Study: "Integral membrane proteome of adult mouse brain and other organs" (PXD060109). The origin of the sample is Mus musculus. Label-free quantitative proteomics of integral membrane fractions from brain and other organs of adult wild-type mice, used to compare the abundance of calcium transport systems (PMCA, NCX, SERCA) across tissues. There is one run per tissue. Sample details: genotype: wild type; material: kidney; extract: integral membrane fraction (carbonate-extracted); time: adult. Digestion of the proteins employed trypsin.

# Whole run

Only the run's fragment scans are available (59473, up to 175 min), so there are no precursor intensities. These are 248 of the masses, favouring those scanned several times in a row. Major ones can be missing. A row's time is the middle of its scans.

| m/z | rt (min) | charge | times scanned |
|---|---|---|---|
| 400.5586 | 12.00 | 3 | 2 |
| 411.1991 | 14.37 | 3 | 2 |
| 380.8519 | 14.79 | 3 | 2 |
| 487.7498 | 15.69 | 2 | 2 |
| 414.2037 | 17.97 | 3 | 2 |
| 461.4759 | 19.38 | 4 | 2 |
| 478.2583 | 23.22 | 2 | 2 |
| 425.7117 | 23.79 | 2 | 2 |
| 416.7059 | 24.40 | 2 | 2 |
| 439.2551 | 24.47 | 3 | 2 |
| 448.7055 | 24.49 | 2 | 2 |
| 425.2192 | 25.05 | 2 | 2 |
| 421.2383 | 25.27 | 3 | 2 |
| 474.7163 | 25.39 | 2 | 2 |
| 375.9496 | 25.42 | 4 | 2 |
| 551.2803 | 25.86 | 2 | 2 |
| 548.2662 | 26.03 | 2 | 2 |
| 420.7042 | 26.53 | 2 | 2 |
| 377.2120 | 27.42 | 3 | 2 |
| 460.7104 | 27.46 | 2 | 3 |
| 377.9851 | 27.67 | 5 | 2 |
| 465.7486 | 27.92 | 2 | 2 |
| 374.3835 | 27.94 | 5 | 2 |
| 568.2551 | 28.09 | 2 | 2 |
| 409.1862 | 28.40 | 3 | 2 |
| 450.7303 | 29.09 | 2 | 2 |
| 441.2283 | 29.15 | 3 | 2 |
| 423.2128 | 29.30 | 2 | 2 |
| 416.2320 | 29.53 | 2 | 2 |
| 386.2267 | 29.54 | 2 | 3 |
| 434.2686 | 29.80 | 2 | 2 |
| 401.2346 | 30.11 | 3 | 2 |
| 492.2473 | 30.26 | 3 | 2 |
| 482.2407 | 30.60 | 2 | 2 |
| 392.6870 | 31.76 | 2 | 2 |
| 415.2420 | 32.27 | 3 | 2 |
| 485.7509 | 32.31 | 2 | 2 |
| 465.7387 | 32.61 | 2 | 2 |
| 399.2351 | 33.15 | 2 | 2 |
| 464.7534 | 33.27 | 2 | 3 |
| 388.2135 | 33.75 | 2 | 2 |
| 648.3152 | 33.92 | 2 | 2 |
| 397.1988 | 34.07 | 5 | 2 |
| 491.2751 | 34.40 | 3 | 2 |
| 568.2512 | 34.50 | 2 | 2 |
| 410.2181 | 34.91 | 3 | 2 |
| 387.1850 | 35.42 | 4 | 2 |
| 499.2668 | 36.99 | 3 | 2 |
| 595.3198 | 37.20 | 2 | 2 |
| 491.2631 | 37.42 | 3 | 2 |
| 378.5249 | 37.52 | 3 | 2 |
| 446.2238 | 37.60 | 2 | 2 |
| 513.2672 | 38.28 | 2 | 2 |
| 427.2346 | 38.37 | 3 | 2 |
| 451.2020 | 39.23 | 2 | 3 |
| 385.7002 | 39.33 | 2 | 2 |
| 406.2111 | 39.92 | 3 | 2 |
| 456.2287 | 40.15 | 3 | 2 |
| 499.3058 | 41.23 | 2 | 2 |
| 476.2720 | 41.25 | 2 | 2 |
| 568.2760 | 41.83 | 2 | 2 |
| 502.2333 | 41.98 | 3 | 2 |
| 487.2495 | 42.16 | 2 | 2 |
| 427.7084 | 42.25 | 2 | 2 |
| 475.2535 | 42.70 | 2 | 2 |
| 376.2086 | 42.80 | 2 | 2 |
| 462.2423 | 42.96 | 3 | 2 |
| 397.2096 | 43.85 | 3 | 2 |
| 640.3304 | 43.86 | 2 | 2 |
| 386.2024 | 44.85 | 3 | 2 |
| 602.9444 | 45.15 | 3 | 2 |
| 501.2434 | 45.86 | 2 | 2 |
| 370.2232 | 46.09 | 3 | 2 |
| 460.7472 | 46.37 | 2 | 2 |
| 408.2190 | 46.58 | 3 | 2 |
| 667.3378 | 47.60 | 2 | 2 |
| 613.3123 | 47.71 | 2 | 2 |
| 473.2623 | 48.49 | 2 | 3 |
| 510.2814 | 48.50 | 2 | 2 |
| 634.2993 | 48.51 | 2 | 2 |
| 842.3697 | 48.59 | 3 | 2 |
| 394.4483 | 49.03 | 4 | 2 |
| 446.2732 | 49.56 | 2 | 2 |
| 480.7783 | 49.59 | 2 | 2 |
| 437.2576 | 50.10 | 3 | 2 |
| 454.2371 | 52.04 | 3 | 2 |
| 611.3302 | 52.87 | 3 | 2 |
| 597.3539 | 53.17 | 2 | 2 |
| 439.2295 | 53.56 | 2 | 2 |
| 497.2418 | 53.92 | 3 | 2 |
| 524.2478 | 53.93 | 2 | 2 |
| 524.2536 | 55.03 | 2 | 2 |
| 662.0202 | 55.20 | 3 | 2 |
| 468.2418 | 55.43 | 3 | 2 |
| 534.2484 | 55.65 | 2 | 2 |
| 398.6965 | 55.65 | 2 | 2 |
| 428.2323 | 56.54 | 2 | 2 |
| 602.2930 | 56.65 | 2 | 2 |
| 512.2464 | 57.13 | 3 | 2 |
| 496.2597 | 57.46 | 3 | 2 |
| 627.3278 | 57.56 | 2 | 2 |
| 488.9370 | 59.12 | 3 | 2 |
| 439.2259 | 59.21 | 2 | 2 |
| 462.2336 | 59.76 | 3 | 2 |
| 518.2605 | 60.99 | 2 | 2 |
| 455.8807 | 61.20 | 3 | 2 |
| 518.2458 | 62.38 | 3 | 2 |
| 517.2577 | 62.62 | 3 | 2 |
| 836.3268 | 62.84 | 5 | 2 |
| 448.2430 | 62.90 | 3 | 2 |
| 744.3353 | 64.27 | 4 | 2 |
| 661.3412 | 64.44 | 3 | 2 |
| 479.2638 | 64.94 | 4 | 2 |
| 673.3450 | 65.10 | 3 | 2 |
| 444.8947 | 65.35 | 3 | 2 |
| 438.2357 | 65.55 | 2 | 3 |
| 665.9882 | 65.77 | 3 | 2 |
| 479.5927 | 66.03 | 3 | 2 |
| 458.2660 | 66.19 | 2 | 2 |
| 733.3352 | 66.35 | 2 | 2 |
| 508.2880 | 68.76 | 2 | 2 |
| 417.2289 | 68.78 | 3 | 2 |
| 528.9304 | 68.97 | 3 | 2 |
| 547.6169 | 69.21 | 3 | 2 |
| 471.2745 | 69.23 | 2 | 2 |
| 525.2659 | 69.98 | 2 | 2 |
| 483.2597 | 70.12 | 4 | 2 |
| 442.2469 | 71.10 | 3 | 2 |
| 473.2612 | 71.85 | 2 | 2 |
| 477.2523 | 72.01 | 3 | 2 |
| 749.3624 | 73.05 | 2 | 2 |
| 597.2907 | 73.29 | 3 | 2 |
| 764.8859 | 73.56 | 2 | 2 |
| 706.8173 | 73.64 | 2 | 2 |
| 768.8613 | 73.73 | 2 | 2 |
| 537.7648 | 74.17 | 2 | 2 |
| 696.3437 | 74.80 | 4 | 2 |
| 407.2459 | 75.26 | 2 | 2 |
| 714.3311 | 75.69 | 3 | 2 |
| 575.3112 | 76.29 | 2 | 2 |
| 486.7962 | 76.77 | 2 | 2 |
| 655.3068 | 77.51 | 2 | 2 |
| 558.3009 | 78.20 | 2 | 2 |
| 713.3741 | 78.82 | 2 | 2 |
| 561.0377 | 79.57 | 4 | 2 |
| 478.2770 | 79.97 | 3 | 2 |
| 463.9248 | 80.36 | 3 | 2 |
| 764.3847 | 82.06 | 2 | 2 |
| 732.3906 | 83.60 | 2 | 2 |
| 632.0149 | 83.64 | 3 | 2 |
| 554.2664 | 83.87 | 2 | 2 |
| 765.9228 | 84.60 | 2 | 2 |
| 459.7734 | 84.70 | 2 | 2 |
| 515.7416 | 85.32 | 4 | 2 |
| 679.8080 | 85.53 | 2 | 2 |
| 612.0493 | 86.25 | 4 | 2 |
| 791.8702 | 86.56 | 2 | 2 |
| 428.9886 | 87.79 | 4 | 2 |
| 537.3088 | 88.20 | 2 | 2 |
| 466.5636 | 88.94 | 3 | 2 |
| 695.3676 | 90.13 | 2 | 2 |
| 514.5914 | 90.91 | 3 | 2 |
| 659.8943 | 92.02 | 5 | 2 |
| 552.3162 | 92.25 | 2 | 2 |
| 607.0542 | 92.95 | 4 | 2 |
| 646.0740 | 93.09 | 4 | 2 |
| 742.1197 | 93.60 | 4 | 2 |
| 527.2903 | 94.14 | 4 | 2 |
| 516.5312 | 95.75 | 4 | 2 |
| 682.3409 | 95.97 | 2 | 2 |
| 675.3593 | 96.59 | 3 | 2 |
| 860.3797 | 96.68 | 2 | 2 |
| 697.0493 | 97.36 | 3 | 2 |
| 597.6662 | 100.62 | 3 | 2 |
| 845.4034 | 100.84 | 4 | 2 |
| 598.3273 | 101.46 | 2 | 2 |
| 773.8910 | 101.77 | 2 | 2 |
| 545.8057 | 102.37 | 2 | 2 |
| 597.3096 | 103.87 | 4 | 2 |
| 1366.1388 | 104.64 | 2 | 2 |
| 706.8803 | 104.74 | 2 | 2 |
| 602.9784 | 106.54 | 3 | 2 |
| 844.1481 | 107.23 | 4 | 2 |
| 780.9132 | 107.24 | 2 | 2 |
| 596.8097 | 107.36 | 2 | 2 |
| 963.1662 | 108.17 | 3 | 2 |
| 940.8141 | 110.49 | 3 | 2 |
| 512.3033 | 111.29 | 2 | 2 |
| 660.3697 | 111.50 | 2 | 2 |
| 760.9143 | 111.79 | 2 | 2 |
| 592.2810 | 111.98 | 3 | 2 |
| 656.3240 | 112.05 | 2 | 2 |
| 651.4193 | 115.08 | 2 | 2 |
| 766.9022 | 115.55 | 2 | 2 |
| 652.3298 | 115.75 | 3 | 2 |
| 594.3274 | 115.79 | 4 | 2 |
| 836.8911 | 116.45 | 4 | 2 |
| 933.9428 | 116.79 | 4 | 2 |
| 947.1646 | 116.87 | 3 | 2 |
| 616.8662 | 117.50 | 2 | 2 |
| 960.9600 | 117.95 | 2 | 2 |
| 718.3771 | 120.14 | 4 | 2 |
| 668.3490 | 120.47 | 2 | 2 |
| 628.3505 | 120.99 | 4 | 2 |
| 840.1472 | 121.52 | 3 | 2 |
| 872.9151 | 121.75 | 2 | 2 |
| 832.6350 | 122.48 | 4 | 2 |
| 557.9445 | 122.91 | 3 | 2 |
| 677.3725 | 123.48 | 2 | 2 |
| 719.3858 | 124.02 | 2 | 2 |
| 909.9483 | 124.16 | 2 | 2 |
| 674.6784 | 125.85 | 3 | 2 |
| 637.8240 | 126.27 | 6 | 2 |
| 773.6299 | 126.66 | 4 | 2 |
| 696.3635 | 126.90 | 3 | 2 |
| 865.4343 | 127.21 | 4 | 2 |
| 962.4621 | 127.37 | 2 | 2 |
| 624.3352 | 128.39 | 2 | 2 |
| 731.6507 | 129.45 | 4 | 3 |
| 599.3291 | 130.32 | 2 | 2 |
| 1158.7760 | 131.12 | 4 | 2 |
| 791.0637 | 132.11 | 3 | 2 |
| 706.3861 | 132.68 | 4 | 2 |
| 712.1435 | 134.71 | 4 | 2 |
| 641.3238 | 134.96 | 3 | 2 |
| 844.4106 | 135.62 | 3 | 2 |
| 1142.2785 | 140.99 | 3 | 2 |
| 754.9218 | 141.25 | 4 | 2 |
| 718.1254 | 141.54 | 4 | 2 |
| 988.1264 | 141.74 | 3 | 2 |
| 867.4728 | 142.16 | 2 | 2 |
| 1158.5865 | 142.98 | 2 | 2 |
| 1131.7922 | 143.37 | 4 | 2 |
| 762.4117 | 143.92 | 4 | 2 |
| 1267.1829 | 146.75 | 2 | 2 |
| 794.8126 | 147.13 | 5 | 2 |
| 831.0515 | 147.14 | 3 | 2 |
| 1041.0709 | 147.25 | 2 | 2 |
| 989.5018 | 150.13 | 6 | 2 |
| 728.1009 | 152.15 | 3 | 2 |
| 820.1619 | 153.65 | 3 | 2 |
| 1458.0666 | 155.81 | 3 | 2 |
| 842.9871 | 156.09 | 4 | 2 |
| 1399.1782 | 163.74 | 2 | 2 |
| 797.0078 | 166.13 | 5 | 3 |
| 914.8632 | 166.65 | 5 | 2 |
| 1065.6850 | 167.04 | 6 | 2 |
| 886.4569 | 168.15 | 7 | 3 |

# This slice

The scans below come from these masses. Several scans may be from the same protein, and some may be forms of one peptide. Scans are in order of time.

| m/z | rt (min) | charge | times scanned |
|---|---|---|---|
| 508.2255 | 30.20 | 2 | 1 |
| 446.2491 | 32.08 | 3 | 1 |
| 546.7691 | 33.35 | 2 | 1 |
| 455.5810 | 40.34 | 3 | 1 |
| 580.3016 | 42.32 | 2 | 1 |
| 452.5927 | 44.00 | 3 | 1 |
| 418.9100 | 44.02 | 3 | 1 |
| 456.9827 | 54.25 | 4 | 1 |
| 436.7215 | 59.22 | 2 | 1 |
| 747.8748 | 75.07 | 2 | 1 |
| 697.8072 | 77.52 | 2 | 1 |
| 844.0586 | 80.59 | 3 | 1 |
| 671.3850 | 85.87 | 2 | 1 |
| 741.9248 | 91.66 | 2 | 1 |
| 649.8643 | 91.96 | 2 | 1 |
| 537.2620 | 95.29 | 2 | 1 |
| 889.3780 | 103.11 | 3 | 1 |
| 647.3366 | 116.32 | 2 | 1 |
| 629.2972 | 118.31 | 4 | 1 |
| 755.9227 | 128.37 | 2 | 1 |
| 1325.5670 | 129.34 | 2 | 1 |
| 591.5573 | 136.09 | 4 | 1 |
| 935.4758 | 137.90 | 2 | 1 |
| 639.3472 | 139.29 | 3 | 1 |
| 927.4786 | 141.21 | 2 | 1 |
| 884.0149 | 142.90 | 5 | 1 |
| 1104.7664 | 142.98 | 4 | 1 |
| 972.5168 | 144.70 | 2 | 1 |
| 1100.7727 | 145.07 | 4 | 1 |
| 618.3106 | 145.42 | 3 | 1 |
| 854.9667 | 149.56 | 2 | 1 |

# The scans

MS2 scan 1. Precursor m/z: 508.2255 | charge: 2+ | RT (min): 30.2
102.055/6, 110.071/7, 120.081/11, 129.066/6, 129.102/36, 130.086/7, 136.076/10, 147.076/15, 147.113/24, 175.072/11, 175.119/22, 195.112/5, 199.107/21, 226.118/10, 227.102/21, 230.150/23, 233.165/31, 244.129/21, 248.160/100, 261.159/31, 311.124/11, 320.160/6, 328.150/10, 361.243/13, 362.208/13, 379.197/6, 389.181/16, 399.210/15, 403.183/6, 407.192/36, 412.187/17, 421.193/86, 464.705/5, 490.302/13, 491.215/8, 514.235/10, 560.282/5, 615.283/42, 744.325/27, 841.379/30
Best match: SSPETDSHR
Certainty: confident, 99%
Competing matches: none close
Interpreted peaks: 421.193 is y7++, 615.283 is y5+, 841.379 is y7+, 744.325 is y6+, 175.119 is y1+, 244.129 is a3+, 412.187 is y7-H2O++, 147.076 is a2+, 399.210 is y3+, 175.072 is b2+, 514.235 is y4+, 328.150 is internal PET, 110.071 is imm. H, 102.055 is imm. E, 464.705 is y8++

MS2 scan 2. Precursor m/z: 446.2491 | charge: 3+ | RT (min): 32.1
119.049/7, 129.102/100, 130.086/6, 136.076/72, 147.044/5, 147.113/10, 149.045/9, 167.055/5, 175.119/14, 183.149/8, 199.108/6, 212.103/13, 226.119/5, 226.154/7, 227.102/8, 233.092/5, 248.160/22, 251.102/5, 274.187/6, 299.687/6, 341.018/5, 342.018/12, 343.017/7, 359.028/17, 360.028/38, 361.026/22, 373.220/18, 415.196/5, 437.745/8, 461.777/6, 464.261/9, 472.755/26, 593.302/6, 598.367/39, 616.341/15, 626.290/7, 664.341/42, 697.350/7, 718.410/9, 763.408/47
Best match: GDKNPNIPKPTR
Certainty: probable, 90%
Competing matches: none close
Interpreted peaks: 598.367 is y5+, 373.220 is y3+, 175.119 is y1+, 626.290 is b6+, 461.777 is y8++, 299.687 is y5++, 415.196 is b4+

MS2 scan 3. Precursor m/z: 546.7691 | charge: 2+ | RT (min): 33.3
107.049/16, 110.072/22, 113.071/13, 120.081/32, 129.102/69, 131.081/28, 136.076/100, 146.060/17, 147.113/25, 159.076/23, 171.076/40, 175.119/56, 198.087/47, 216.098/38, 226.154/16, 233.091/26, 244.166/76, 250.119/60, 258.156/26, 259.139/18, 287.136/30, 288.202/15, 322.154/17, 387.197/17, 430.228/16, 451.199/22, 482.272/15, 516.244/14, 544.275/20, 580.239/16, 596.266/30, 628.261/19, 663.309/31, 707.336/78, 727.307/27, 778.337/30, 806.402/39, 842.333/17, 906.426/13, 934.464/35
Best match: ASGAVYNGEPK
Certainty: confident, 99%
Competing matches: none close
Interpreted peaks: 136.076 is imm. Y, 707.336 is y6+, 244.166 is y2+, 129.102 is y1-H2O+, 198.087 is b3-H2O+, 806.402 is y7+, 216.098 is b3+, 934.464 is y9+, 663.309 is b7+, 287.136 is b4+, 131.081 is a2+, 147.113 is y1+, 159.076 is b2+, 544.275 is y5+, 259.139 is a4+, 226.154 is y2-H2O+, 430.228 is y4+

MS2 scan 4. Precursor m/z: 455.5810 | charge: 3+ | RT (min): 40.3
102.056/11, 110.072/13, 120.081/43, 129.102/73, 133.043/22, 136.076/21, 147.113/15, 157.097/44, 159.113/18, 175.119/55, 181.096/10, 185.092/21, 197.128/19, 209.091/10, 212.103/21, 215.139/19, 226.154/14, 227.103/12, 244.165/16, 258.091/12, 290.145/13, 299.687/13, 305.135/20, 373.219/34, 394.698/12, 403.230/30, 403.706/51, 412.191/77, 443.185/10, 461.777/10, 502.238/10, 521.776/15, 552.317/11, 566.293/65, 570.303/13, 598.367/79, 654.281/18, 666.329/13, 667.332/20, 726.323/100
Best match: (+27.99)-GDKNPNIPKPTR
Certainty: unlikely, 30%
Competing matches: something else, likely, 70%
Interpreted peaks: 598.367 is y5+, 175.119 is y1+, 373.219 is y3+, 654.281 is b6+, 299.687 is y5++, 461.777 is y8++, 443.185 is b4+

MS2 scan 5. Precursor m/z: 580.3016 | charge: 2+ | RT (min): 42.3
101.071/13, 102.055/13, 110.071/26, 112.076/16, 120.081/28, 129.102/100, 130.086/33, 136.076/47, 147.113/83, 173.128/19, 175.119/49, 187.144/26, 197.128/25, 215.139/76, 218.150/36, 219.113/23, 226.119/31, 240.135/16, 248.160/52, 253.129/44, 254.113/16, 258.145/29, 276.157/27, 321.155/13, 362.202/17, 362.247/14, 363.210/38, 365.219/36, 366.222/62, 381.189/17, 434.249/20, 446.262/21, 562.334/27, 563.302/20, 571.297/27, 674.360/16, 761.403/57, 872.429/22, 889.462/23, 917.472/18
Best match: (+27.99)-NKQSLDAVEK
Certainty: probable, 90%
Competing matches: none close
Interpreted peaks: 129.102 is y1-H2O+, 147.113 is y1+, 761.403 is y7+, 253.129 is b2-H2O+, 130.086 is y1-NH3+, 258.145 is y2-H2O+, 276.157 is y2+, 571.297 is precursor-H2O++, 889.462 is y8+, 872.429 is y8-NH3+, 446.262 is y4+, 381.189 is b3-H2O+, 254.113 is b2-NH3+, 102.055 is imm. E, 101.071 is imm. Q

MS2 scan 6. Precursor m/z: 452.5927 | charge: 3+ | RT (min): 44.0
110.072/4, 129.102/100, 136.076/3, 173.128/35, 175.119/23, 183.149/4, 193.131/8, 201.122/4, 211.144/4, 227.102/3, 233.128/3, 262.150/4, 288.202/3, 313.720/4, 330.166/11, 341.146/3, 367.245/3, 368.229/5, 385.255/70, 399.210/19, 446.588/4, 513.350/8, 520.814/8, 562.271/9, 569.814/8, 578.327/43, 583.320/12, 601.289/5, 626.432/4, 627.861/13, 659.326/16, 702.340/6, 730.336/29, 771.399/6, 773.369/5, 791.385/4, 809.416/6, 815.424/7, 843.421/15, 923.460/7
Best match: TVDREELKPIR
Certainty: confident, 99%
Competing matches: none close
Interpreted peaks: 385.255 is y3+, 578.327 is y9++, 173.128 is a2+, 730.336 is b6+, 175.119 is y1+, 843.421 is b7+, 627.861 is y10++, 513.350 is y4+, 569.814 is y9-NH3++, 193.131 is y3++, 520.814 is y8++, 815.424 is a7+, 702.340 is a6+, 368.229 is y3-NH3+, 601.289 is b5+, 183.149 is internal PI-CO, 626.432 is y5+, 201.122 is b2+, 313.720 is y5++, 211.144 is internal PI, 446.588 is precursor-H2O+++, 367.245 is y3-H2O+, 288.202 is y2+
Looks chimeric with: VKTDRPLPENPYHSR (4+, m/z 452.99): 262.150 is y2+, 399.210 is y3+, 562.271 is y4+, 659.326 is y5+, 773.369 is y6+

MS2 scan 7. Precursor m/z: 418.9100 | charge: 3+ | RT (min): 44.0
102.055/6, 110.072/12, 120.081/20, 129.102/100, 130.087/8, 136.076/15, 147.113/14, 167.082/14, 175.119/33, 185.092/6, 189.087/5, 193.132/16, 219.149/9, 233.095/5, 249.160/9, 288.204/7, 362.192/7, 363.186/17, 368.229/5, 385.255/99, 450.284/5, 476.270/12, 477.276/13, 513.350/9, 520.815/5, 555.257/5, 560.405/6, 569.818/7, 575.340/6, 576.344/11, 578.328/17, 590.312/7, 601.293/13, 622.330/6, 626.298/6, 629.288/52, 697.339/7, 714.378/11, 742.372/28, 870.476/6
Compared with scan 6, this peptide measures about 101.05 Da lighter. Shared peaks include that scan's y1+, y2+, y3+, y3++, y4+, y8++ and y9++. Shifted by that mass: that scan's b6+ to 629.288 (b5+ here), b7+ to 742.372 (b6+ here).
Best match: VDREELKPIR
Certainty: confident, 99%
Competing matches: none close
Interpreted peaks: 385.255 is y3+, 629.288 is b5+, 175.119 is y1+, 742.372 is b6+, 578.328 is y9++, 193.132 is y3++, 601.293 is a5+, 714.378 is a6+, 513.350 is y4+, 288.204 is y2+, 569.818 is y9-NH3++, 102.055 is imm. E, 368.229 is y3-NH3+, 520.815 is y8++

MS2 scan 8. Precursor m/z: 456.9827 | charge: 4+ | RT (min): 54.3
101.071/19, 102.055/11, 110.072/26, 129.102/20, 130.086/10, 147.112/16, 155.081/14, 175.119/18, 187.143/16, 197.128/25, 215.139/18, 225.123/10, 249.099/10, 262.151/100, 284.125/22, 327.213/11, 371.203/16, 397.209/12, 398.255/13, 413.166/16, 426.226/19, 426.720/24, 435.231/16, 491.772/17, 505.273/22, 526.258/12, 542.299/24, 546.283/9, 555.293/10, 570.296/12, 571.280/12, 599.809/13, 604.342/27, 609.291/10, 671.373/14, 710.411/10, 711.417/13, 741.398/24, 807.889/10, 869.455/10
Best match: IPGEETDTIQHVKDSR
Certainty: confident, 99%
Competing matches: none close
Interpreted peaks: 262.151 is y2+, 604.342 is y5+, 110.072 is imm. H, 197.128 is internal TI-H2O, 426.720 is y7-NH3++, 542.299 is y9++, 741.398 is y6+, 284.125 is internal PGE, 505.273 is y4+, 426.226 is y7-H2O++, 101.071 is imm. Q, 215.139 is internal TI, 175.119 is y1+, 491.772 is y8++, 371.203 is y6++, 413.166 is internal PGEE, 187.143 is internal TI-CO, 435.231 is y7++, 155.081 is internal PG, 599.809 is y10++, 571.280 is y15+++, 397.209 is b4+, 102.055 is imm. E, 609.291 is b6-H2O+, 807.889 is y14++, 869.455 is y7+

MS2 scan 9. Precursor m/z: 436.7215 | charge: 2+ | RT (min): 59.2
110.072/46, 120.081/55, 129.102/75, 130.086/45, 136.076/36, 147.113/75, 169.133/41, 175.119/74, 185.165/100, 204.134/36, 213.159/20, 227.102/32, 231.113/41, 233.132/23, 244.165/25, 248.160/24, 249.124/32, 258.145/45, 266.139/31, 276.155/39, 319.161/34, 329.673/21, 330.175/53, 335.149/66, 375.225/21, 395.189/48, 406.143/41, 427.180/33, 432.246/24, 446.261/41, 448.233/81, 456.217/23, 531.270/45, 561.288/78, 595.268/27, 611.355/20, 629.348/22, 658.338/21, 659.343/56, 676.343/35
Relative to scan 5, the neutral mass is about 287.16 Da lighter. Shared peaks include that scan's y1+, y2+ and y4+.
Best match: (-17.03)-QSLDAVEK
Certainty: confident, 99%
Competing matches: none close
Interpreted peaks: 561.288 is y5+, 147.113 is y1+, 129.102 is y1-H2O+, 258.145 is y2-H2O+, 130.086 is y1-NH3+, 446.261 is y4+, 276.155 is y2+, 427.180 is b4+, 375.225 is y3+

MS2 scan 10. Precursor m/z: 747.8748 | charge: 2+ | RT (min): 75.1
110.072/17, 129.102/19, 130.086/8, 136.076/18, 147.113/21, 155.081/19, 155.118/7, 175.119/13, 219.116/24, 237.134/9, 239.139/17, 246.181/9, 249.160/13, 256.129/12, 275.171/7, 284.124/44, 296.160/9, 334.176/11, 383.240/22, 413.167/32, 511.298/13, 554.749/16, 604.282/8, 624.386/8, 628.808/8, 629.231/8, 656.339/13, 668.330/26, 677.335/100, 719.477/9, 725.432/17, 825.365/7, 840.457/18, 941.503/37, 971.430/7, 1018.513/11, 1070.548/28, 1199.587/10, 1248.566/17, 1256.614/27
Best match: (+27.99)-IPGEETDTIQHVK
Certainty: probable, 85%
Competing matches: something else, unlikely, 15%
Interpreted peaks: 677.335 is y12++, 284.124 is internal PGE, 941.503 is y8+, 413.167 is internal PGEE, 1070.548 is y9+, 1256.614 is y11+, 668.330 is y12-H2O++, 383.240 is y3+, 147.113 is y1+, 155.081 is internal PG, 129.102 is y1-H2O+, 840.457 is y7+, 725.432 is y6+, 110.072 is imm. H, 239.139 is b2+, 511.298 is y4+, 1199.587 is y10+, 296.160 is b3+, 246.181 is y2+, 237.134 is internal HV, 628.808 is y11++, 624.386 is y5+, 130.086 is y1-NH3+

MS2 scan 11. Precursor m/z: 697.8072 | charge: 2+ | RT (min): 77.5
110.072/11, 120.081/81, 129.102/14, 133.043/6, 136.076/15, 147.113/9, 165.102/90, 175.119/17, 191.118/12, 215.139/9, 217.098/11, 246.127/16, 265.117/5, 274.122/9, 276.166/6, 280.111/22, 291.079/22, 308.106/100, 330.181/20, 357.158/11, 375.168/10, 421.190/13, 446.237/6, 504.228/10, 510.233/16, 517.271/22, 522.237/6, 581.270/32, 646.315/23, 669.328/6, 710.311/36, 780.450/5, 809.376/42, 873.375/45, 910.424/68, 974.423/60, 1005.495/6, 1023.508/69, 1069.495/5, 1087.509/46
Best match: FC(+57.02)LTYEASM(+15.99)TR
Certainty: confident, 99%
Competing matches: none close
Interpreted peaks: 308.106 is b2+, 120.081 is imm. F, 1023.508 is y9-CH4SO+, 910.424 is y8-CH4SO+, 974.423 is y8+, 1087.509 is y9+, 873.375 is y7+, 809.376 is y7-CH4SO+, 710.311 is y6+, 581.270 is y5+, 646.315 is y6-CH4SO+, 517.271 is y5-CH4SO+, 280.111 is a2+, 175.119 is y1+, 246.127 is internal C(+57.02)L-CO, 510.233 is y4+, 136.076 is imm. Y, 421.190 is b3+, 357.158 is internal C(+57.02)LT-H2O, 375.168 is internal C(+57.02)LT, 504.228 is b4-H2O+, 215.139 is internal LT, 274.122 is internal C(+57.02)L, 133.043 is imm. C(cam), 446.237 is y4-CH4SO+, 522.237 is b4+, 276.166 is y2+, 265.117 is internal TY, 1069.495 is y9-H2O+

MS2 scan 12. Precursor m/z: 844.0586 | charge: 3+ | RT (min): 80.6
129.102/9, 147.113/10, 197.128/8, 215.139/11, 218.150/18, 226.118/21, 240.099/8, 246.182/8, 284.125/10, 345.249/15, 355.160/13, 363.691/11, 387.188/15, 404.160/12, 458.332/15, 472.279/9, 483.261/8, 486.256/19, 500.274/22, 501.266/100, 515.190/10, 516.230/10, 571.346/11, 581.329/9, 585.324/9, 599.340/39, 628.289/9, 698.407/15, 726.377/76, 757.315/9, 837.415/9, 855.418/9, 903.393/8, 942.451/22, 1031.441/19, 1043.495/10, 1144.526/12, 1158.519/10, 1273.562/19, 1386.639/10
Best match: ELEQQM(+15.99)QQILDDTSEPQPGEAK
Certainty: confident, 99%
Competing matches: none close
Interpreted peaks: 501.266 is y5+, 726.377 is y7+, 942.451 is y9+, 226.118 is internal PQ, 1273.562 is y12+, 1031.441 is b8+, 218.150 is y2+, 387.188 is y4-NH3+, 355.160 is internal EPQ, 404.160 is internal QQM(+15.99), 1144.526 is b9+, 363.691 is y7++, 215.139 is a2+, 284.125 is internal PGE, 147.113 is y1+, 1043.495 is y10+, 1386.639 is y13+, 1158.519 is y11+, 855.418 is y8+, 628.289 is b5+, 129.102 is y1-H2O+, 837.415 is y8-H2O+, 757.315 is b6-H2O+, 483.261 is y5-H2O+, 903.393 is b7+

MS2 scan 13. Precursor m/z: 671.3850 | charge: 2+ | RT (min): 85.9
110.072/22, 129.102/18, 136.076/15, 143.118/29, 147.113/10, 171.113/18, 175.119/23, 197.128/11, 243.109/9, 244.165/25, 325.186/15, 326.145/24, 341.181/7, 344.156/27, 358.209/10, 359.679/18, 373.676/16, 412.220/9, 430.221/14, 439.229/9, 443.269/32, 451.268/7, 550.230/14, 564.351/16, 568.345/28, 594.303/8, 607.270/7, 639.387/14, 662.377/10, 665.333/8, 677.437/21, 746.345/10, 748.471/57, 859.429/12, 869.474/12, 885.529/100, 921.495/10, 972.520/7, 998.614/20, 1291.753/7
Best match: AGNTIHAILLYR
Certainty: confident, 99%
Competing matches: none close
Interpreted peaks: 885.529 is y7+, 748.471 is y6+, 443.269 is y7++, 344.156 is b4+, 326.145 is b4-H2O+, 175.119 is y1+, 110.072 is imm. H, 677.437 is y5+, 998.614 is y8+, 564.351 is y4+, 136.076 is imm. Y, 662.377 is precursor-H2O++, 439.229 is b5-H2O+, 243.109 is b3+, 594.303 is b6+, 665.333 is b7+, 451.268 is y3+

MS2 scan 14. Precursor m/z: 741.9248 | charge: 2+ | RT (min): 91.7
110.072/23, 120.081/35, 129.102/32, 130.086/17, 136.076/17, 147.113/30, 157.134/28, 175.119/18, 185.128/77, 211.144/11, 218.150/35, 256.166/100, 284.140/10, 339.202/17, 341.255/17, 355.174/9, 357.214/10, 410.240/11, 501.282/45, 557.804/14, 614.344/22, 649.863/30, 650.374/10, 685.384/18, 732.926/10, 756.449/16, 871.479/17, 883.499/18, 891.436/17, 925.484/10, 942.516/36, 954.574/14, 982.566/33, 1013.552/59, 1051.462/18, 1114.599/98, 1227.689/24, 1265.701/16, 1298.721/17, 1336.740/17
Best match: LAALTAADRVPWAK
Certainty: confident, 99%
Competing matches: none close
Interpreted peaks: 256.166 is b3+, 1114.599 is y10+, 185.128 is b2+, 1013.552 is y9+, 501.282 is y4+, 942.516 is y8+, 218.150 is y2+, 982.566 is b10+, 129.102 is y1-H2O+, 147.113 is y1+, 649.863 is y12++, 157.134 is a2+, 1227.689 is y11+, 614.344 is y11++, 883.499 is b9+, 685.384 is y13++, 130.086 is y1-NH3+, 1298.721 is y12+, 1336.740 is b13+, 871.479 is y7+, 756.449 is y6+, 1265.701 is b12+, 954.574 is a10+, 557.804 is y10++, 284.140 is internal PW, 925.484 is y8-NH3+, 732.926 is precursor-H2O++, 357.214 is internal AALT, 355.174 is internal PWA

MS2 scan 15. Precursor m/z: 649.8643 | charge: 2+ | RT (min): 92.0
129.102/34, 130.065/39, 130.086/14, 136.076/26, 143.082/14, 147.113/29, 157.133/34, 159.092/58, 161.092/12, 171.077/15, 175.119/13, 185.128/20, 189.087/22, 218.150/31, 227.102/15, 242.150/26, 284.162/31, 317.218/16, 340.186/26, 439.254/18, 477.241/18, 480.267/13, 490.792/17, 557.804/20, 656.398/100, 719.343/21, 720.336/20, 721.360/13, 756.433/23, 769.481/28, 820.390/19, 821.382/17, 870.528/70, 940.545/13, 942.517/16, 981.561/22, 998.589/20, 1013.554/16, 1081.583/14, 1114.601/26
Against scan 14, the neutral mass is about 184.12 Da lighter. Recurring here: that scan's y1+, y2+, y8+, y9+, y10+ and y10++. Moved by the same mass: scan 14's b12+ to 1081.583 (b10+ here).
Best match: ALTAADRVPWAK
Certainty: probable, 85%
Competing matches: something else, unlikely, 15%
Interpreted peaks: 159.092 is imm. W, 129.102 is y1-H2O+, 157.133 is a2+, 218.150 is y2+, 147.113 is y1+, 1114.601 is y10+, 557.804 is y10++, 185.128 is b2+, 942.517 is y8+, 1013.554 is y9+, 130.086 is y1-NH3+, 1081.583 is b10+

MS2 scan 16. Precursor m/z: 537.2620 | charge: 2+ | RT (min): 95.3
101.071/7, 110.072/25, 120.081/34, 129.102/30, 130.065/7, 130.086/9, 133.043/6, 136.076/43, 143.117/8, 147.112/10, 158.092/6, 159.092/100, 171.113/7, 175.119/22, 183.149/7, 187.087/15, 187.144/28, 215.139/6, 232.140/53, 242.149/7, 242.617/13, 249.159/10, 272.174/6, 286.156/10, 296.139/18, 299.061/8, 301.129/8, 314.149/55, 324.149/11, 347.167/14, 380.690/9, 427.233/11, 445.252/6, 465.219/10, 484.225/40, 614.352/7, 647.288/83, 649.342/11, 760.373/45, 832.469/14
Best match: (+27.99)-VWLYHDGR
Certainty: probable, 85%
Competing matches: something else, unlikely, 15%
Interpreted peaks: 159.092 is imm. W, 647.288 is y5+, 314.149 is b2+, 232.140 is y2+, 760.373 is y6+, 136.076 is imm. Y, 484.225 is y4+, 110.072 is imm. H, 175.119 is y1+, 296.139 is b2-H2O+, 347.167 is y3+, 242.617 is y4++, 324.149 is y5++, 427.233 is b3+, 286.156 is a2+, 465.219 is y7-NH3++, 380.690 is y6++, 301.129 is internal YH, 158.092 is y1-NH3+

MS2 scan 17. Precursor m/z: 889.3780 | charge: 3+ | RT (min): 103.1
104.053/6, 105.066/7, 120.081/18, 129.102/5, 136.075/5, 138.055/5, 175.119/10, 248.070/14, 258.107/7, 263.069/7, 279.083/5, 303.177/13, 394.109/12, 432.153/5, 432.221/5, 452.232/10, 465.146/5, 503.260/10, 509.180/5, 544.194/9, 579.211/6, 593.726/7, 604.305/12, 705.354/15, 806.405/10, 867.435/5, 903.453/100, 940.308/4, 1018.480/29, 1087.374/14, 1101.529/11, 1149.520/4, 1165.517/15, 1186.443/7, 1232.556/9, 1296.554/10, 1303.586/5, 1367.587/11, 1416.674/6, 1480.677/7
Best match: SC(+57.02)TTESC(+57.02)NFVLAMM(+15.99)DPTTTAEQR
Certainty: probable, 90%
Competing matches: SC(+57.02)TTESC(+57.02)NFVLAM(+15.99)MDPTTTAEQR, unlikely, 10%
The peaks do not settle the modification site.
Interpreted peaks for the first candidate: 903.453 is y8+, 1018.480 is y9+, 120.081 is imm. F, 705.354 is y6+, 1165.517 is y10+, 1087.374 is b9+, 248.070 is b2+, 303.177 is y2+, 604.305 is y5+, 394.109 is internal MM(+15.99)D, 1367.587 is y12+, 452.232 is y8++, 806.405 is y7+, 503.260 is y4+, 1296.554 is y11+, 175.119 is y1+, 1232.556 is y11-CH4SO+, 263.069 is internal M(+15.99)D, 1186.443 is b10+, 258.107 is internal EQ, 1480.677 is y13+, 1416.674 is y13-CH4SO+, 104.053 is imm. M, 579.211 is b5+, 465.146 is internal AMM(+15.99)D, 432.221 is y3+, 279.083 is internal MM(+15.99), 1303.586 is y12-CH4SO+, 509.180 is internal SC(+57.02)NF, 432.153 is b4-H2O+, 940.308 is b8+

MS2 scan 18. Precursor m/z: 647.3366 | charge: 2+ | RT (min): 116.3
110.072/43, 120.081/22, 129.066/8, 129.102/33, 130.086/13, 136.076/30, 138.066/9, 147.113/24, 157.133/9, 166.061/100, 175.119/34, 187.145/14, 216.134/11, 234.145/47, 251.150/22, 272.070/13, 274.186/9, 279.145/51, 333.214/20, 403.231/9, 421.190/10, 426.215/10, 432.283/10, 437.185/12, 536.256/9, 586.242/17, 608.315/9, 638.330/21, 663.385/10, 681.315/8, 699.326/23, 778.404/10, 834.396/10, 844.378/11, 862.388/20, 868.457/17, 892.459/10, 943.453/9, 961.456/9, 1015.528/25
Best match: (+27.99)-HLFC(+57.02)LYVVSK
Certainty: probable, 90%
Competing matches: none close
Interpreted peaks: 166.061 is b1+, 279.145 is b2+, 234.145 is y2+, 110.072 is imm. H, 129.102 is y1-H2O+, 136.076 is imm. Y, 1015.528 is y8+, 147.113 is y1+, 699.326 is b5+, 120.081 is imm. F, 251.150 is a2+, 638.330 is precursor-H2O++, 333.214 is y3+, 862.388 is b6+, 868.457 is y7+, 586.242 is b4+, 130.086 is y1-NH3+, 437.185 is internal C(+57.02)LY, 216.134 is y2-H2O+, 844.378 is b6-H2O+, 426.215 is b3+, 432.283 is y4+, 421.190 is internal LFC(+57.02), 834.396 is a6+, 943.453 is b7-H2O+, 961.456 is b7+, 138.066 is a1+, 536.256 is internal C(+57.02)LYV, 681.315 is b5-H2O+

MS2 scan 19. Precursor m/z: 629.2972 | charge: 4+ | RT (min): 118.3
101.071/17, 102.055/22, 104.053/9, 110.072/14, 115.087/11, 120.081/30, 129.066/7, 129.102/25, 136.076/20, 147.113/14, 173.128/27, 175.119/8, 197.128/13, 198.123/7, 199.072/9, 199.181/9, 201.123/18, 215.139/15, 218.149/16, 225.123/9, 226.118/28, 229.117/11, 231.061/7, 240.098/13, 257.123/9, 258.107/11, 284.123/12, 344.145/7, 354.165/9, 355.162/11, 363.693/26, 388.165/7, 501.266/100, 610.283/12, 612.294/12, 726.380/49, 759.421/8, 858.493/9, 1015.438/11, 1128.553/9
Compared with scan 12, this peptide measures about 15.99 Da lighter. Shared peaks include scan 12's y1+, y2+, y5+, y7+ and y7++. Moved by the same mass: scan 12's b8+ to 1015.438.
Best match: ELEQQMQQILDDTSEPQPGEAK
Certainty: probable, 90%
Competing matches: none close
Interpreted peaks: 501.266 is y5+, 726.380 is y7+, 226.118 is internal PQ, 363.693 is y7++, 129.102 is y1-H2O+, 102.055 is a1+, 201.123 is y2-NH3+, 101.071 is imm. Q, 218.149 is y2+, 215.139 is a2+, 147.113 is y1+, 240.098 is internal EQ-H2O, 610.283 is b5-H2O+, 284.123 is internal PGE, 612.294 is y6-NH3+, 355.162 is internal EPQ, 1015.438 is b8+, 229.117 is internal LD, 258.107 is internal EQ, 104.053 is imm. M, 354.165 is b3-H2O+, 225.123 is b2-H2O+, 257.123 is internal QQ, 198.123 is internal PQ-CO, 231.061 is internal DD, 344.145 is internal LDD, 388.165 is internal QQM

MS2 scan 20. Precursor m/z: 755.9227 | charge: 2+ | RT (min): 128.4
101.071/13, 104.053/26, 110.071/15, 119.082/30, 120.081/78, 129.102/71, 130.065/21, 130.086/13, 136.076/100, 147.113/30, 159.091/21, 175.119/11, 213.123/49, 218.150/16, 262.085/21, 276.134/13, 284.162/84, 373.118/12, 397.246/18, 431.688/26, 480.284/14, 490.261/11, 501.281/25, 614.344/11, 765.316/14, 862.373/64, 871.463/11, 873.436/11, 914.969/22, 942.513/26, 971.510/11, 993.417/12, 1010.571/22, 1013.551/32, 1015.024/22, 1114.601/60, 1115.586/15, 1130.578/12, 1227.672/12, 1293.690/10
Against scan 14, the neutral mass is about 28.00 Da heavier. The peaks in common include that scan's y1+, y2+, y4+, y8+, y9+, y10+, y11+ and y11++. Shifted by that mass: that scan's b2+ to 213.123, b3+ to 284.162, b10+ to 1010.571, b12+ to 1293.690.
Best match: (+27.99)-LAALTAADRVPWAK
Certainty: probable, 85%
Competing matches: something else, unlikely, 15%
Interpreted peaks: 284.162 is b3+, 129.102 is y1-H2O+, 1114.601 is y10+, 213.123 is b2+, 1013.551 is y9+, 147.113 is y1+, 942.513 is y8+, 501.281 is y4+, 1010.571 is b10+, 159.091 is imm. W, 397.246 is b4+, 218.150 is y2+, 480.284 is b5-H2O+, 130.086 is y1-NH3+, 1227.672 is y11+, 614.344 is y11++, 1293.690 is b12+

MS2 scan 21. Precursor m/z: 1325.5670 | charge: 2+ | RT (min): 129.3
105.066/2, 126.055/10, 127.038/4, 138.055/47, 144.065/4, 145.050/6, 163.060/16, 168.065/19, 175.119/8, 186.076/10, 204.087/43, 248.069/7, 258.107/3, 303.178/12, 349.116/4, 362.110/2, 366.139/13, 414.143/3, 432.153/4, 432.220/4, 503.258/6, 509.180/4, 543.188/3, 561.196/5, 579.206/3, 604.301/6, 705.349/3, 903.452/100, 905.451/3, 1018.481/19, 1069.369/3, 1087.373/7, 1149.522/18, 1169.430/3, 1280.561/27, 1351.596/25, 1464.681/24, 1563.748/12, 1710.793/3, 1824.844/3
Relative to scan 17, this peptide measures about 15.99 Da lighter. Shared peaks include that scan's y1+, y2+, y3+, y4+, y5+, y6+, y8+ and y9+. Moved by the same mass: scan 17's y10+ to 1149.522, y11+ to 1280.561, y12+ to 1351.596, y13+ to 1464.681.
Best match: SC(+57.02)TTESC(+57.02)NFVLAMMDPTTTAEQR
Certainty: confident, 99%
Competing matches: none close
Interpreted peaks: 903.452 is y8+, 1280.561 is y11+, 1351.596 is y12+, 1464.681 is y13+, 1018.481 is y9+, 1149.522 is y10+, 303.178 is y2+, 1563.748 is y14+, 175.119 is y1+, 248.069 is b2+, 1087.373 is b9+, 503.258 is y4+, 604.301 is y5+, 561.196 is b5-H2O+, 432.153 is b4-H2O+, 509.180 is internal SC(+57.02)NF, 432.220 is y3+, 349.116 is b3+, 579.206 is b5+, 705.349 is y6+, 1069.369 is b9-H2O+, 258.107 is internal EQ, 1169.430 is b10-NH3+, 1824.844 is y16+, 362.110 is internal SC(+57.02)N

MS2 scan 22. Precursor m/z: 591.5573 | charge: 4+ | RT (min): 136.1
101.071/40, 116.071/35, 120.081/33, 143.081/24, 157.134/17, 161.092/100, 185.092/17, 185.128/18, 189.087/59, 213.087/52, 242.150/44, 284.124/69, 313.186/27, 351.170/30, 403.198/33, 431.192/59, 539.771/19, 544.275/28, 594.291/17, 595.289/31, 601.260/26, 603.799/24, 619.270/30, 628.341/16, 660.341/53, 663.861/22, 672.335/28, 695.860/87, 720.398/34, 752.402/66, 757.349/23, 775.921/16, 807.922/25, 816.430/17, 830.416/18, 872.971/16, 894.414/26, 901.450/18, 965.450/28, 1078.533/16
Best match: TSPDAFIQLALQLAHYKDM(+15.99)GK
Certainty: confident, 99%
Competing matches: none close
Interpreted peaks: 161.092 is a2+, 695.860 is y12++, 284.124 is internal PDA, 752.402 is y13++, 189.087 is b2+, 431.192 is internal PDAF, 660.341 is y11++, 213.087 is internal PD, 242.150 is internal IQ, 101.071 is imm. Q, 720.398 is y13-CH4SO++, 120.081 is imm. F, 595.289 is y10-NH3++, 619.270 is b6+, 351.170 is y3+, 544.275 is internal PDAFI, 965.450 is y8+, 672.335 is internal PDAFIQ, 313.186 is internal QLA, 894.414 is y7+, 601.260 is b6-H2O+, 807.922 is y14-NH3++, 603.799 is y10++, 757.349 is y6+, 663.861 is y12-CH4SO++, 539.771 is y9++, 901.450 is y8-CH4SO+, 830.416 is y7-CH4SO+, 185.128 is internal LA, 594.291 is y5+, 185.092 is internal SP, 816.430 is y14++, 157.134 is internal LA-CO, 628.341 is y11-CH4SO++, 1078.533 is y9+, 872.971 is y15++

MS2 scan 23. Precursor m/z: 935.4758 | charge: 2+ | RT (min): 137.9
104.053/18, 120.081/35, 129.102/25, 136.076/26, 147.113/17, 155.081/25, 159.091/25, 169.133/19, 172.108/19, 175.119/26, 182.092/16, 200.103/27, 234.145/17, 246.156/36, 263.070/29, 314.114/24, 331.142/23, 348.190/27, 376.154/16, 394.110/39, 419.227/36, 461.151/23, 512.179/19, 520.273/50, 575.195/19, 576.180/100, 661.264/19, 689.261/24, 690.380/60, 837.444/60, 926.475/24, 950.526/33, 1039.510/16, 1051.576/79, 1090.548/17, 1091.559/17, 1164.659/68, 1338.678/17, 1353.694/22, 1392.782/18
Best match: QAMM(+15.99)DIITLFGLTANSK
Certainty: confident, 99%
Competing matches: none close
Interpreted peaks: 576.180 is b5-NH3+, 1051.576 is y10+, 1164.659 is y11+, 837.444 is y8+, 690.380 is y7+, 520.273 is y5+, 394.110 is internal MM(+15.99)D, 419.227 is y4+, 120.081 is imm. F, 950.526 is y9+, 263.070 is internal M(+15.99)D, 200.103 is b2+, 348.190 is y3+, 129.102 is y1-H2O+, 926.475 is precursor-H2O++, 314.114 is b3-NH3+, 689.261 is b6-NH3+, 331.142 is b3+, 461.151 is b4-NH3+, 172.108 is a2+, 575.195 is b5-H2O+, 1392.782 is y13+, 104.053 is imm. M, 147.113 is y1+, 234.145 is y2+, 182.092 is b2-H2O+, 376.154 is internal M(+15.99)DI

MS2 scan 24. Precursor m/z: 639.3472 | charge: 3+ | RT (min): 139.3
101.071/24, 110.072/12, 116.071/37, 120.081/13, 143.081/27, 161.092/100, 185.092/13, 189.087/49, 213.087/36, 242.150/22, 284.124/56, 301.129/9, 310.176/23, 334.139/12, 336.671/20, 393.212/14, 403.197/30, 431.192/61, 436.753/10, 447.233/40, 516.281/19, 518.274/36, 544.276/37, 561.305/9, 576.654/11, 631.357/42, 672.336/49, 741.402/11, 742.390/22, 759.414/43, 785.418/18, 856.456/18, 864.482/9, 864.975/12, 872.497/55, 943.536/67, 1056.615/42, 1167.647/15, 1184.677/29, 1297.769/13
Compared with scan 22, the neutral mass is about 447.18 Da lighter. Recurring here: scan 22's b2+. Shifted by that mass, divided by the ion's charge: that scan's y6+ to 310.176 (y2+ here), y7+ to 447.233 (y3+ here), y8+ to 518.274 (y4+ here), y9+ to 631.357 (y5+ here), y11++ to 436.753 (y7++ here).
Best match: TSPDAFIQLALQLAHYK
Certainty: confident, 99%
Competing matches: none close
Interpreted peaks: 161.092 is a2+, 943.536 is y8+, 431.192 is internal PDAF, 284.124 is internal PDA, 872.497 is y7+, 672.336 is internal PDAFIQ, 189.087 is b2+, 759.414 is y6+, 1056.615 is y9+, 631.357 is y5+, 447.233 is y3+, 544.276 is internal PDAFI, 518.274 is y4+, 213.087 is internal PD, 1184.677 is y10+, 101.071 is imm. Q, 310.176 is y2+, 742.390 is y6-NH3+, 242.150 is internal IQ, 1167.647 is y10-NH3+, 120.081 is imm. F, 185.092 is internal SP, 1297.769 is y11+, 334.139 is internal DAF, 110.072 is imm. H, 576.654 is y15+++, 436.753 is y7++, 864.482 is y15++, 301.129 is internal HY

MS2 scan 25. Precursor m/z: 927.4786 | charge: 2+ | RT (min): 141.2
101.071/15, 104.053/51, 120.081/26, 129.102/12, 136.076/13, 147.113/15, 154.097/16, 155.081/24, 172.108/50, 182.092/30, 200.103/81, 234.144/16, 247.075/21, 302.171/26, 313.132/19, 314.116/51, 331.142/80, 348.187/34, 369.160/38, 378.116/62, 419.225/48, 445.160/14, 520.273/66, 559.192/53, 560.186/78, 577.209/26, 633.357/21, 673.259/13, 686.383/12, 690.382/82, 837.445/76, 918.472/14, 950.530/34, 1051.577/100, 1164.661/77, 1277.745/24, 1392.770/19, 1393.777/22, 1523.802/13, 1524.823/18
Against scan 23, this peptide measures about 15.99 Da lighter. Recurring here: that scan's y4+, y5+, y7+, y8+, y9+, y10+, y11+ and y13+.
Best match: QAMMDIITLFGLTANSK
Certainty: confident, 99%
Competing matches: none close
Interpreted peaks: 1051.577 is y10+, 690.382 is y7+, 200.103 is b2+, 331.142 is b3+, 560.186 is b5-NH3+, 1164.661 is y11+, 837.445 is y8+, 520.273 is y5+, 378.116 is internal MMD, 314.116 is b3-NH3+, 104.053 is imm. M, 172.108 is a2+, 419.225 is y4+, 950.530 is y9+, 348.187 is y3+, 182.092 is b2-H2O+, 120.081 is imm. F, 577.209 is b5+, 1277.745 is y12+, 1393.777 is y13+ isotope, 247.075 is internal MD, 633.357 is y6+, 313.132 is b3-H2O+, 1392.770 is y13+, 234.144 is y2+, 147.113 is y1+, 101.071 is a1+, 918.472 is precursor-H2O++, 445.160 is b4-NH3+, 1523.802 is y14+, 129.102 is y1-H2O+

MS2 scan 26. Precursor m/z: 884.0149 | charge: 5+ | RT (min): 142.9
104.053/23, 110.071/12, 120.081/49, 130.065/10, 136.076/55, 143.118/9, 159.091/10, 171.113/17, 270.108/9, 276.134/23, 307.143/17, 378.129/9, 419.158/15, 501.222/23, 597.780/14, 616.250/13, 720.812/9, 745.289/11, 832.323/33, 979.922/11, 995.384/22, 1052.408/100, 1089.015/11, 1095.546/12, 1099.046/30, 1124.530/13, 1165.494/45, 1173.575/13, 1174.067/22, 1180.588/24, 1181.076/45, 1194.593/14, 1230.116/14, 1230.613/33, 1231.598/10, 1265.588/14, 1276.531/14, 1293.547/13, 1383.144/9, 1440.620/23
Best match: IGINAEHSWADAPIVGHLWEYVMATDVFQLGYSEDGHC(+57.02)K
Certainty: probable, 90%
Competing matches: none close
Interpreted peaks: 1052.408 is y9+, 136.076 is imm. Y, 120.081 is imm. F, 1165.494 is y10+, 832.323 is y7+, 1230.613 is b22++ isotope, 1099.046 is b20++, 104.053 is imm. M, 501.222 is y4+, 1440.620 is y12+, 276.134 is internal FQ, 995.384 is y8+, 171.113 is b2+, 307.143 is y2+, 419.158 is internal MATD, 597.780 is b11++, 1265.588 is b12+, 1276.531 is y11-NH3+, 1230.116 is b22++, 1293.547 is y11+, 616.250 is y5+, 110.071 is imm. H, 745.289 is y6+, 159.091 is imm. W, 143.118 is a2+, 720.812 is y12++

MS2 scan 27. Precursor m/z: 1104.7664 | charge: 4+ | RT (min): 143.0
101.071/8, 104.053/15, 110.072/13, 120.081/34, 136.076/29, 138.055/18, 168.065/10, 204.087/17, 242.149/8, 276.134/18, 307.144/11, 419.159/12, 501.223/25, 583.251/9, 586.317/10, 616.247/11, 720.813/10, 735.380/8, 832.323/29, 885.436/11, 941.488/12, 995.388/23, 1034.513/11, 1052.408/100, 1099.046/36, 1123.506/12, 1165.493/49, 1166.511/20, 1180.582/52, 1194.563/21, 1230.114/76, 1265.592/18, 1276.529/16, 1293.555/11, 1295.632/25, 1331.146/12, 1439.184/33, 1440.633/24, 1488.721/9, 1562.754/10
The same neutral mass as scan 26, in a different charge state and at about the same time. The peaks in common include that scan's y5+, y7+, y8+, y9+, y10+, y11+, y12+ and y12++.
Best match: IGINAEHSWADAPIVGHLWEYVMATDVFQLGYSEDGHC(+57.02)K
Certainty: confident, 99%
Competing matches: none close
Interpreted peaks: 1052.408 is y9+, 1230.114 is b22++, 1180.582 is b21++, 1165.493 is y10+, 1099.046 is b20++, 120.081 is imm. F, 1439.184 is b26++, 832.323 is y7+, 136.076 is imm. Y, 501.223 is y4+, 1295.632 is b23++, 1440.633 is y12+, 995.388 is y8+, 1194.563 is b11+, 1166.511 is y20-NH3++, 1265.592 is b12+, 276.134 is internal FQ, 1276.529 is y11-NH3+, 104.053 is imm. M, 110.072 is imm. H, 1331.146 is b24++, 941.488 is b18++, 419.159 is internal MATD, 1293.555 is y11+, 616.247 is y5+, 307.144 is y2+, 1034.513 is b19++, 720.813 is y12++, 1488.721 is b27++, 583.251 is y10++, 735.380 is b7+, 242.149 is internal QL, 101.071 is imm. Q

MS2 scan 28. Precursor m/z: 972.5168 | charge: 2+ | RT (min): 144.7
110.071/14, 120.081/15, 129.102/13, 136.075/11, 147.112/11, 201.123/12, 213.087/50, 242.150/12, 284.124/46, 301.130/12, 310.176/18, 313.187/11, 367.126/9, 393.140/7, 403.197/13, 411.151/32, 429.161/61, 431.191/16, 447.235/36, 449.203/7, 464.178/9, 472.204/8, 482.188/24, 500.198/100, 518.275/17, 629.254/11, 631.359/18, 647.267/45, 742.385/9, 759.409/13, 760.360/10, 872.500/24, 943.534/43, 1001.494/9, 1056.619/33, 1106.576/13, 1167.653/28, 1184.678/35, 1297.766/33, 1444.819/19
Relative to scan 24, the neutral mass is about 28.00 Da heavier. The peaks in common include that scan's y4+, y5+, y6+, y7+, y8+, y9+, y10+ and y11+.
Best match: (+27.99)-TSPDAFIQLALQLAHYK
Certainty: probable, 85%
Competing matches: something else, unlikely, 15%
Interpreted peaks: 500.198 is b5+, 429.161 is b4+, 213.087 is internal PD, 284.124 is internal PDA, 647.267 is b6+, 943.534 is y8+, 447.235 is y3+, 1184.678 is y10+, 1297.766 is y11+, 1056.619 is y9+, 411.151 is b4-H2O+, 1167.653 is y10-NH3+, 482.188 is b5-H2O+, 872.500 is y7+, 1444.819 is y12+, 631.359 is y5+, 310.176 is y2+, 518.275 is y4+, 431.191 is internal PDAF, 120.081 is imm. F, 110.071 is imm. H, 129.102 is y1-H2O+, 759.409 is y6+, 301.130 is internal HY, 242.150 is internal IQ, 136.075 is imm. Y, 313.187 is internal QLA, 629.254 is b6-H2O+, 147.112 is y1+, 742.385 is y6-NH3+, 1001.494 is b9+, 472.204 is a5+

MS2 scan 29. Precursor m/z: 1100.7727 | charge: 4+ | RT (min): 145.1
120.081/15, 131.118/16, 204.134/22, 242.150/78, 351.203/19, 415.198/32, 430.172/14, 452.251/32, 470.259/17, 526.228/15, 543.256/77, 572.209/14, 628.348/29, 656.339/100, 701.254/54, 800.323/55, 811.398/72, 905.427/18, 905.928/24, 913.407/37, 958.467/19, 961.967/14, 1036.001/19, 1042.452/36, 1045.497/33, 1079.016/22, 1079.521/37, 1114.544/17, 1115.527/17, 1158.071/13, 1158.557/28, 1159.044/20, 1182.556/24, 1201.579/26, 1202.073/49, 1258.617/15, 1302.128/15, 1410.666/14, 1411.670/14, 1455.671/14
Best match: LQWDIPGEC(+57.02)QEVIETSLSSASFLANDVDLHSFPFDTFGK
Certainty: probable, 90%
Competing matches: none close
Interpreted peaks: 656.339 is b5+, 242.150 is b2+, 543.256 is b4+, 811.398 is y7+, 701.254 is internal PGEC(+57.02)QE, 1202.073 is y22++ isotope, 1079.521 is y19++ isotope, 1045.497 is y9+, 415.198 is internal WDI, 452.251 is y4+, 628.348 is a5+, 1201.579 is y22++, 905.928 is y16++ isotope, 1182.556 is y10+, 204.134 is y2+, 1079.016 is y19++, 958.467 is y8+, 351.203 is y3+, 905.427 is y16++, 1114.544 is y20++, 470.259 is internal QEVI, 120.081 is imm. F, 526.228 is b4-NH3+, 1411.670 is y12+ isotope, 1410.666 is y12+, 572.209 is internal PGEC(+57.02)Q, 1455.671 is b12+, 430.172 is internal QWD, 961.967 is y17++

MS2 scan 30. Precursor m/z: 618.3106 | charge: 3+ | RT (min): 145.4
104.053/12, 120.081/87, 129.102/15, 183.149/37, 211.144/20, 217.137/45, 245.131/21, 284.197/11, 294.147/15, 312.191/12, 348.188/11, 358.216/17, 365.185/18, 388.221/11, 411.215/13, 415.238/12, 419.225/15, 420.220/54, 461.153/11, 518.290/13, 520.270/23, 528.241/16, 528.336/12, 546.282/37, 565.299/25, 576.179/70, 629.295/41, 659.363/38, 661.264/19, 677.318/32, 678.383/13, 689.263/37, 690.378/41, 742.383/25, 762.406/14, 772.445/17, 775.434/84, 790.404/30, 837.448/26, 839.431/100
Relative to scan 23, the neutral mass is about 17.03 Da lighter. The peaks in common include that scan's y3+, y4+, y5+, y7+ and y8+.
Best match: (-17.03)-QAMM(+15.99)DIITLFGLTANSK
Certainty: possible, 50%
Competing matches: (-17.03)-QAM(+15.99)MDIITLFGLTANSK, possible, 50%
The peaks do not settle the modification site.
Interpreted peaks for the first candidate: 120.081 is imm. F, 576.179 is b5+, 690.378 is y7+, 689.263 is b6+, 837.448 is y8+, 520.270 is y5+, 661.264 is a6+, 419.225 is y4+, 129.102 is y1-H2O+, 104.053 is imm. M, 461.153 is b4+, 348.188 is y3+
Looks chimeric with: MLLMMGLLLPLTYAM(+15.99)K (3+, m/z 619.00): 245.131 is b2+, 294.147 is y2+, 358.216 is b3+, 365.185 is y3+, 629.295 is y5+, 677.318 is b6+, 742.383 is y6+, 790.404 is b7+, 839.431 is y7+

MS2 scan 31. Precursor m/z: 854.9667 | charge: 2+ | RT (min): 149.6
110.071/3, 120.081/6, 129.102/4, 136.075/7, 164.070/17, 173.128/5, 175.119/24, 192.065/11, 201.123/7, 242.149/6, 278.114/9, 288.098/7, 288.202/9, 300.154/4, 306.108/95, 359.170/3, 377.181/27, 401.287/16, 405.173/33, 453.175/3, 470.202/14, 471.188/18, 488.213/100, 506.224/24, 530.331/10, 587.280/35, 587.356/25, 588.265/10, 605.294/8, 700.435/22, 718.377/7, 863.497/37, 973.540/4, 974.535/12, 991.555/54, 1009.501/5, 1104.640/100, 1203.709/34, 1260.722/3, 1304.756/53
Best match: unassigned

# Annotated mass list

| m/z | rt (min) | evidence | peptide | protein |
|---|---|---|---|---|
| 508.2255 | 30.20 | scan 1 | SSPETDSHR | Cpt1a |
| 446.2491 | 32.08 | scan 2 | GDKNPNIPKPTR | Cpt1a |
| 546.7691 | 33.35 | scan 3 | ASGAVYNGEPK | Sgpl1 |
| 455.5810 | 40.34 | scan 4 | (+27.99)-GDKNPNIPKPTR (only a guess) | Cpt1a, if the peptide is right |
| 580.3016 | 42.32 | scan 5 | (+27.99)-NKQSLDAVEK | Cpt1a |
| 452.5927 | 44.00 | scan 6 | TVDREELKPIR | Cpt1a |
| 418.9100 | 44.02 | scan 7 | VDREELKPIR | Cpt1a |
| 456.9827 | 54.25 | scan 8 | IPGEETDTIQHVKDSR | Cpt1a |
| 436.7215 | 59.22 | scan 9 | (-17.03)-QSLDAVEK | Cpt1a |
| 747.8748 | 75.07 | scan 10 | (+27.99)-IPGEETDTIQHVK | Cpt1a |
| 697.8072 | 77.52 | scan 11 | FC(+57.02)LTYEASM(+15.99)TR | Cpt1a (or a close relative) |
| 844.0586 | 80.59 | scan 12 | ELEQQM(+15.99)QQILDDTSEPQPGEAK | Cpt1a |
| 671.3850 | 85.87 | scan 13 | AGNTIHAILLYR | Cpt1a |
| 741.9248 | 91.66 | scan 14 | LAALTAADRVPWAK | Cpt1a |
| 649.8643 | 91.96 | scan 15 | ALTAADRVPWAK | Cpt1a |
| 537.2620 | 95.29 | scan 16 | (+27.99)-VWLYHDGR | Cpt1a |
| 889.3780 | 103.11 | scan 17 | SC(+57.02)TTESC(+57.02)NFVLAMM(+15.99)DPTTTAEQR (site uncertain) | Cpt1a |
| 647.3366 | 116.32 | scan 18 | (+27.99)-HLFC(+57.02)LYVVSK | Cpt1a |
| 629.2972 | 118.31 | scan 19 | ELEQQMQQILDDTSEPQPGEAK | Cpt1a |
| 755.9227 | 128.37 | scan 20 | (+27.99)-LAALTAADRVPWAK | Cpt1a |
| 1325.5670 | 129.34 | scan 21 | SC(+57.02)TTESC(+57.02)NFVLAMMDPTTTAEQR | Cpt1a |
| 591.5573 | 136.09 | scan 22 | TSPDAFIQLALQLAHYKDM(+15.99)GK | Cpt1a |
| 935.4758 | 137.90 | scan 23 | QAMM(+15.99)DIITLFGLTANSK | Cpt1a |
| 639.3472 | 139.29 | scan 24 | TSPDAFIQLALQLAHYK | Cpt1a |
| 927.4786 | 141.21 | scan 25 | QAMMDIITLFGLTANSK | Cpt1a |
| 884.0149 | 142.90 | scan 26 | IGINAEHSWADAPIVGHLWEYVMATDVFQLGYSEDGHC(+57.02)K | Cpt1a |
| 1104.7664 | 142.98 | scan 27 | IGINAEHSWADAPIVGHLWEYVMATDVFQLGYSEDGHC(+57.02)K | Cpt1a |
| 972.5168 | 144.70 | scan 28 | (+27.99)-TSPDAFIQLALQLAHYK | Cpt1a |
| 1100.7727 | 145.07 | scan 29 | LQWDIPGEC(+57.02)QEVIETSLSSASFLANDVDLHSFPFDTFGK | Cpt1a |
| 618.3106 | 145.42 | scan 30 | (-17.03)-QAMM(+15.99)DIITLFGLTANSK (site uncertain) | Cpt1a |
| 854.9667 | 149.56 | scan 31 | unlabelled | - |

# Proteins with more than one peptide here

- Scans 1, 2, 5, 6, 7, 8, 9, 10, 11, 12, 13, 14, 15, 16, 17, 18, 19, 20, 21, 22, 23, 24, 25, 26, 27, 28, 29 and 30: 21 peptides of Carnitine O-palmitoyltransferase 1, liver isoform (Cpt1a, P97742). These scans cover residues 272-283, 285-295, 317-332, 345-352, 358-393, 404-413, 467-556, 564-595, 607-629, 656-665, 741-749 and 756-772 of its 773 residues. 1 of the peptides could also come from a close relative. Scan 4 may belong here too.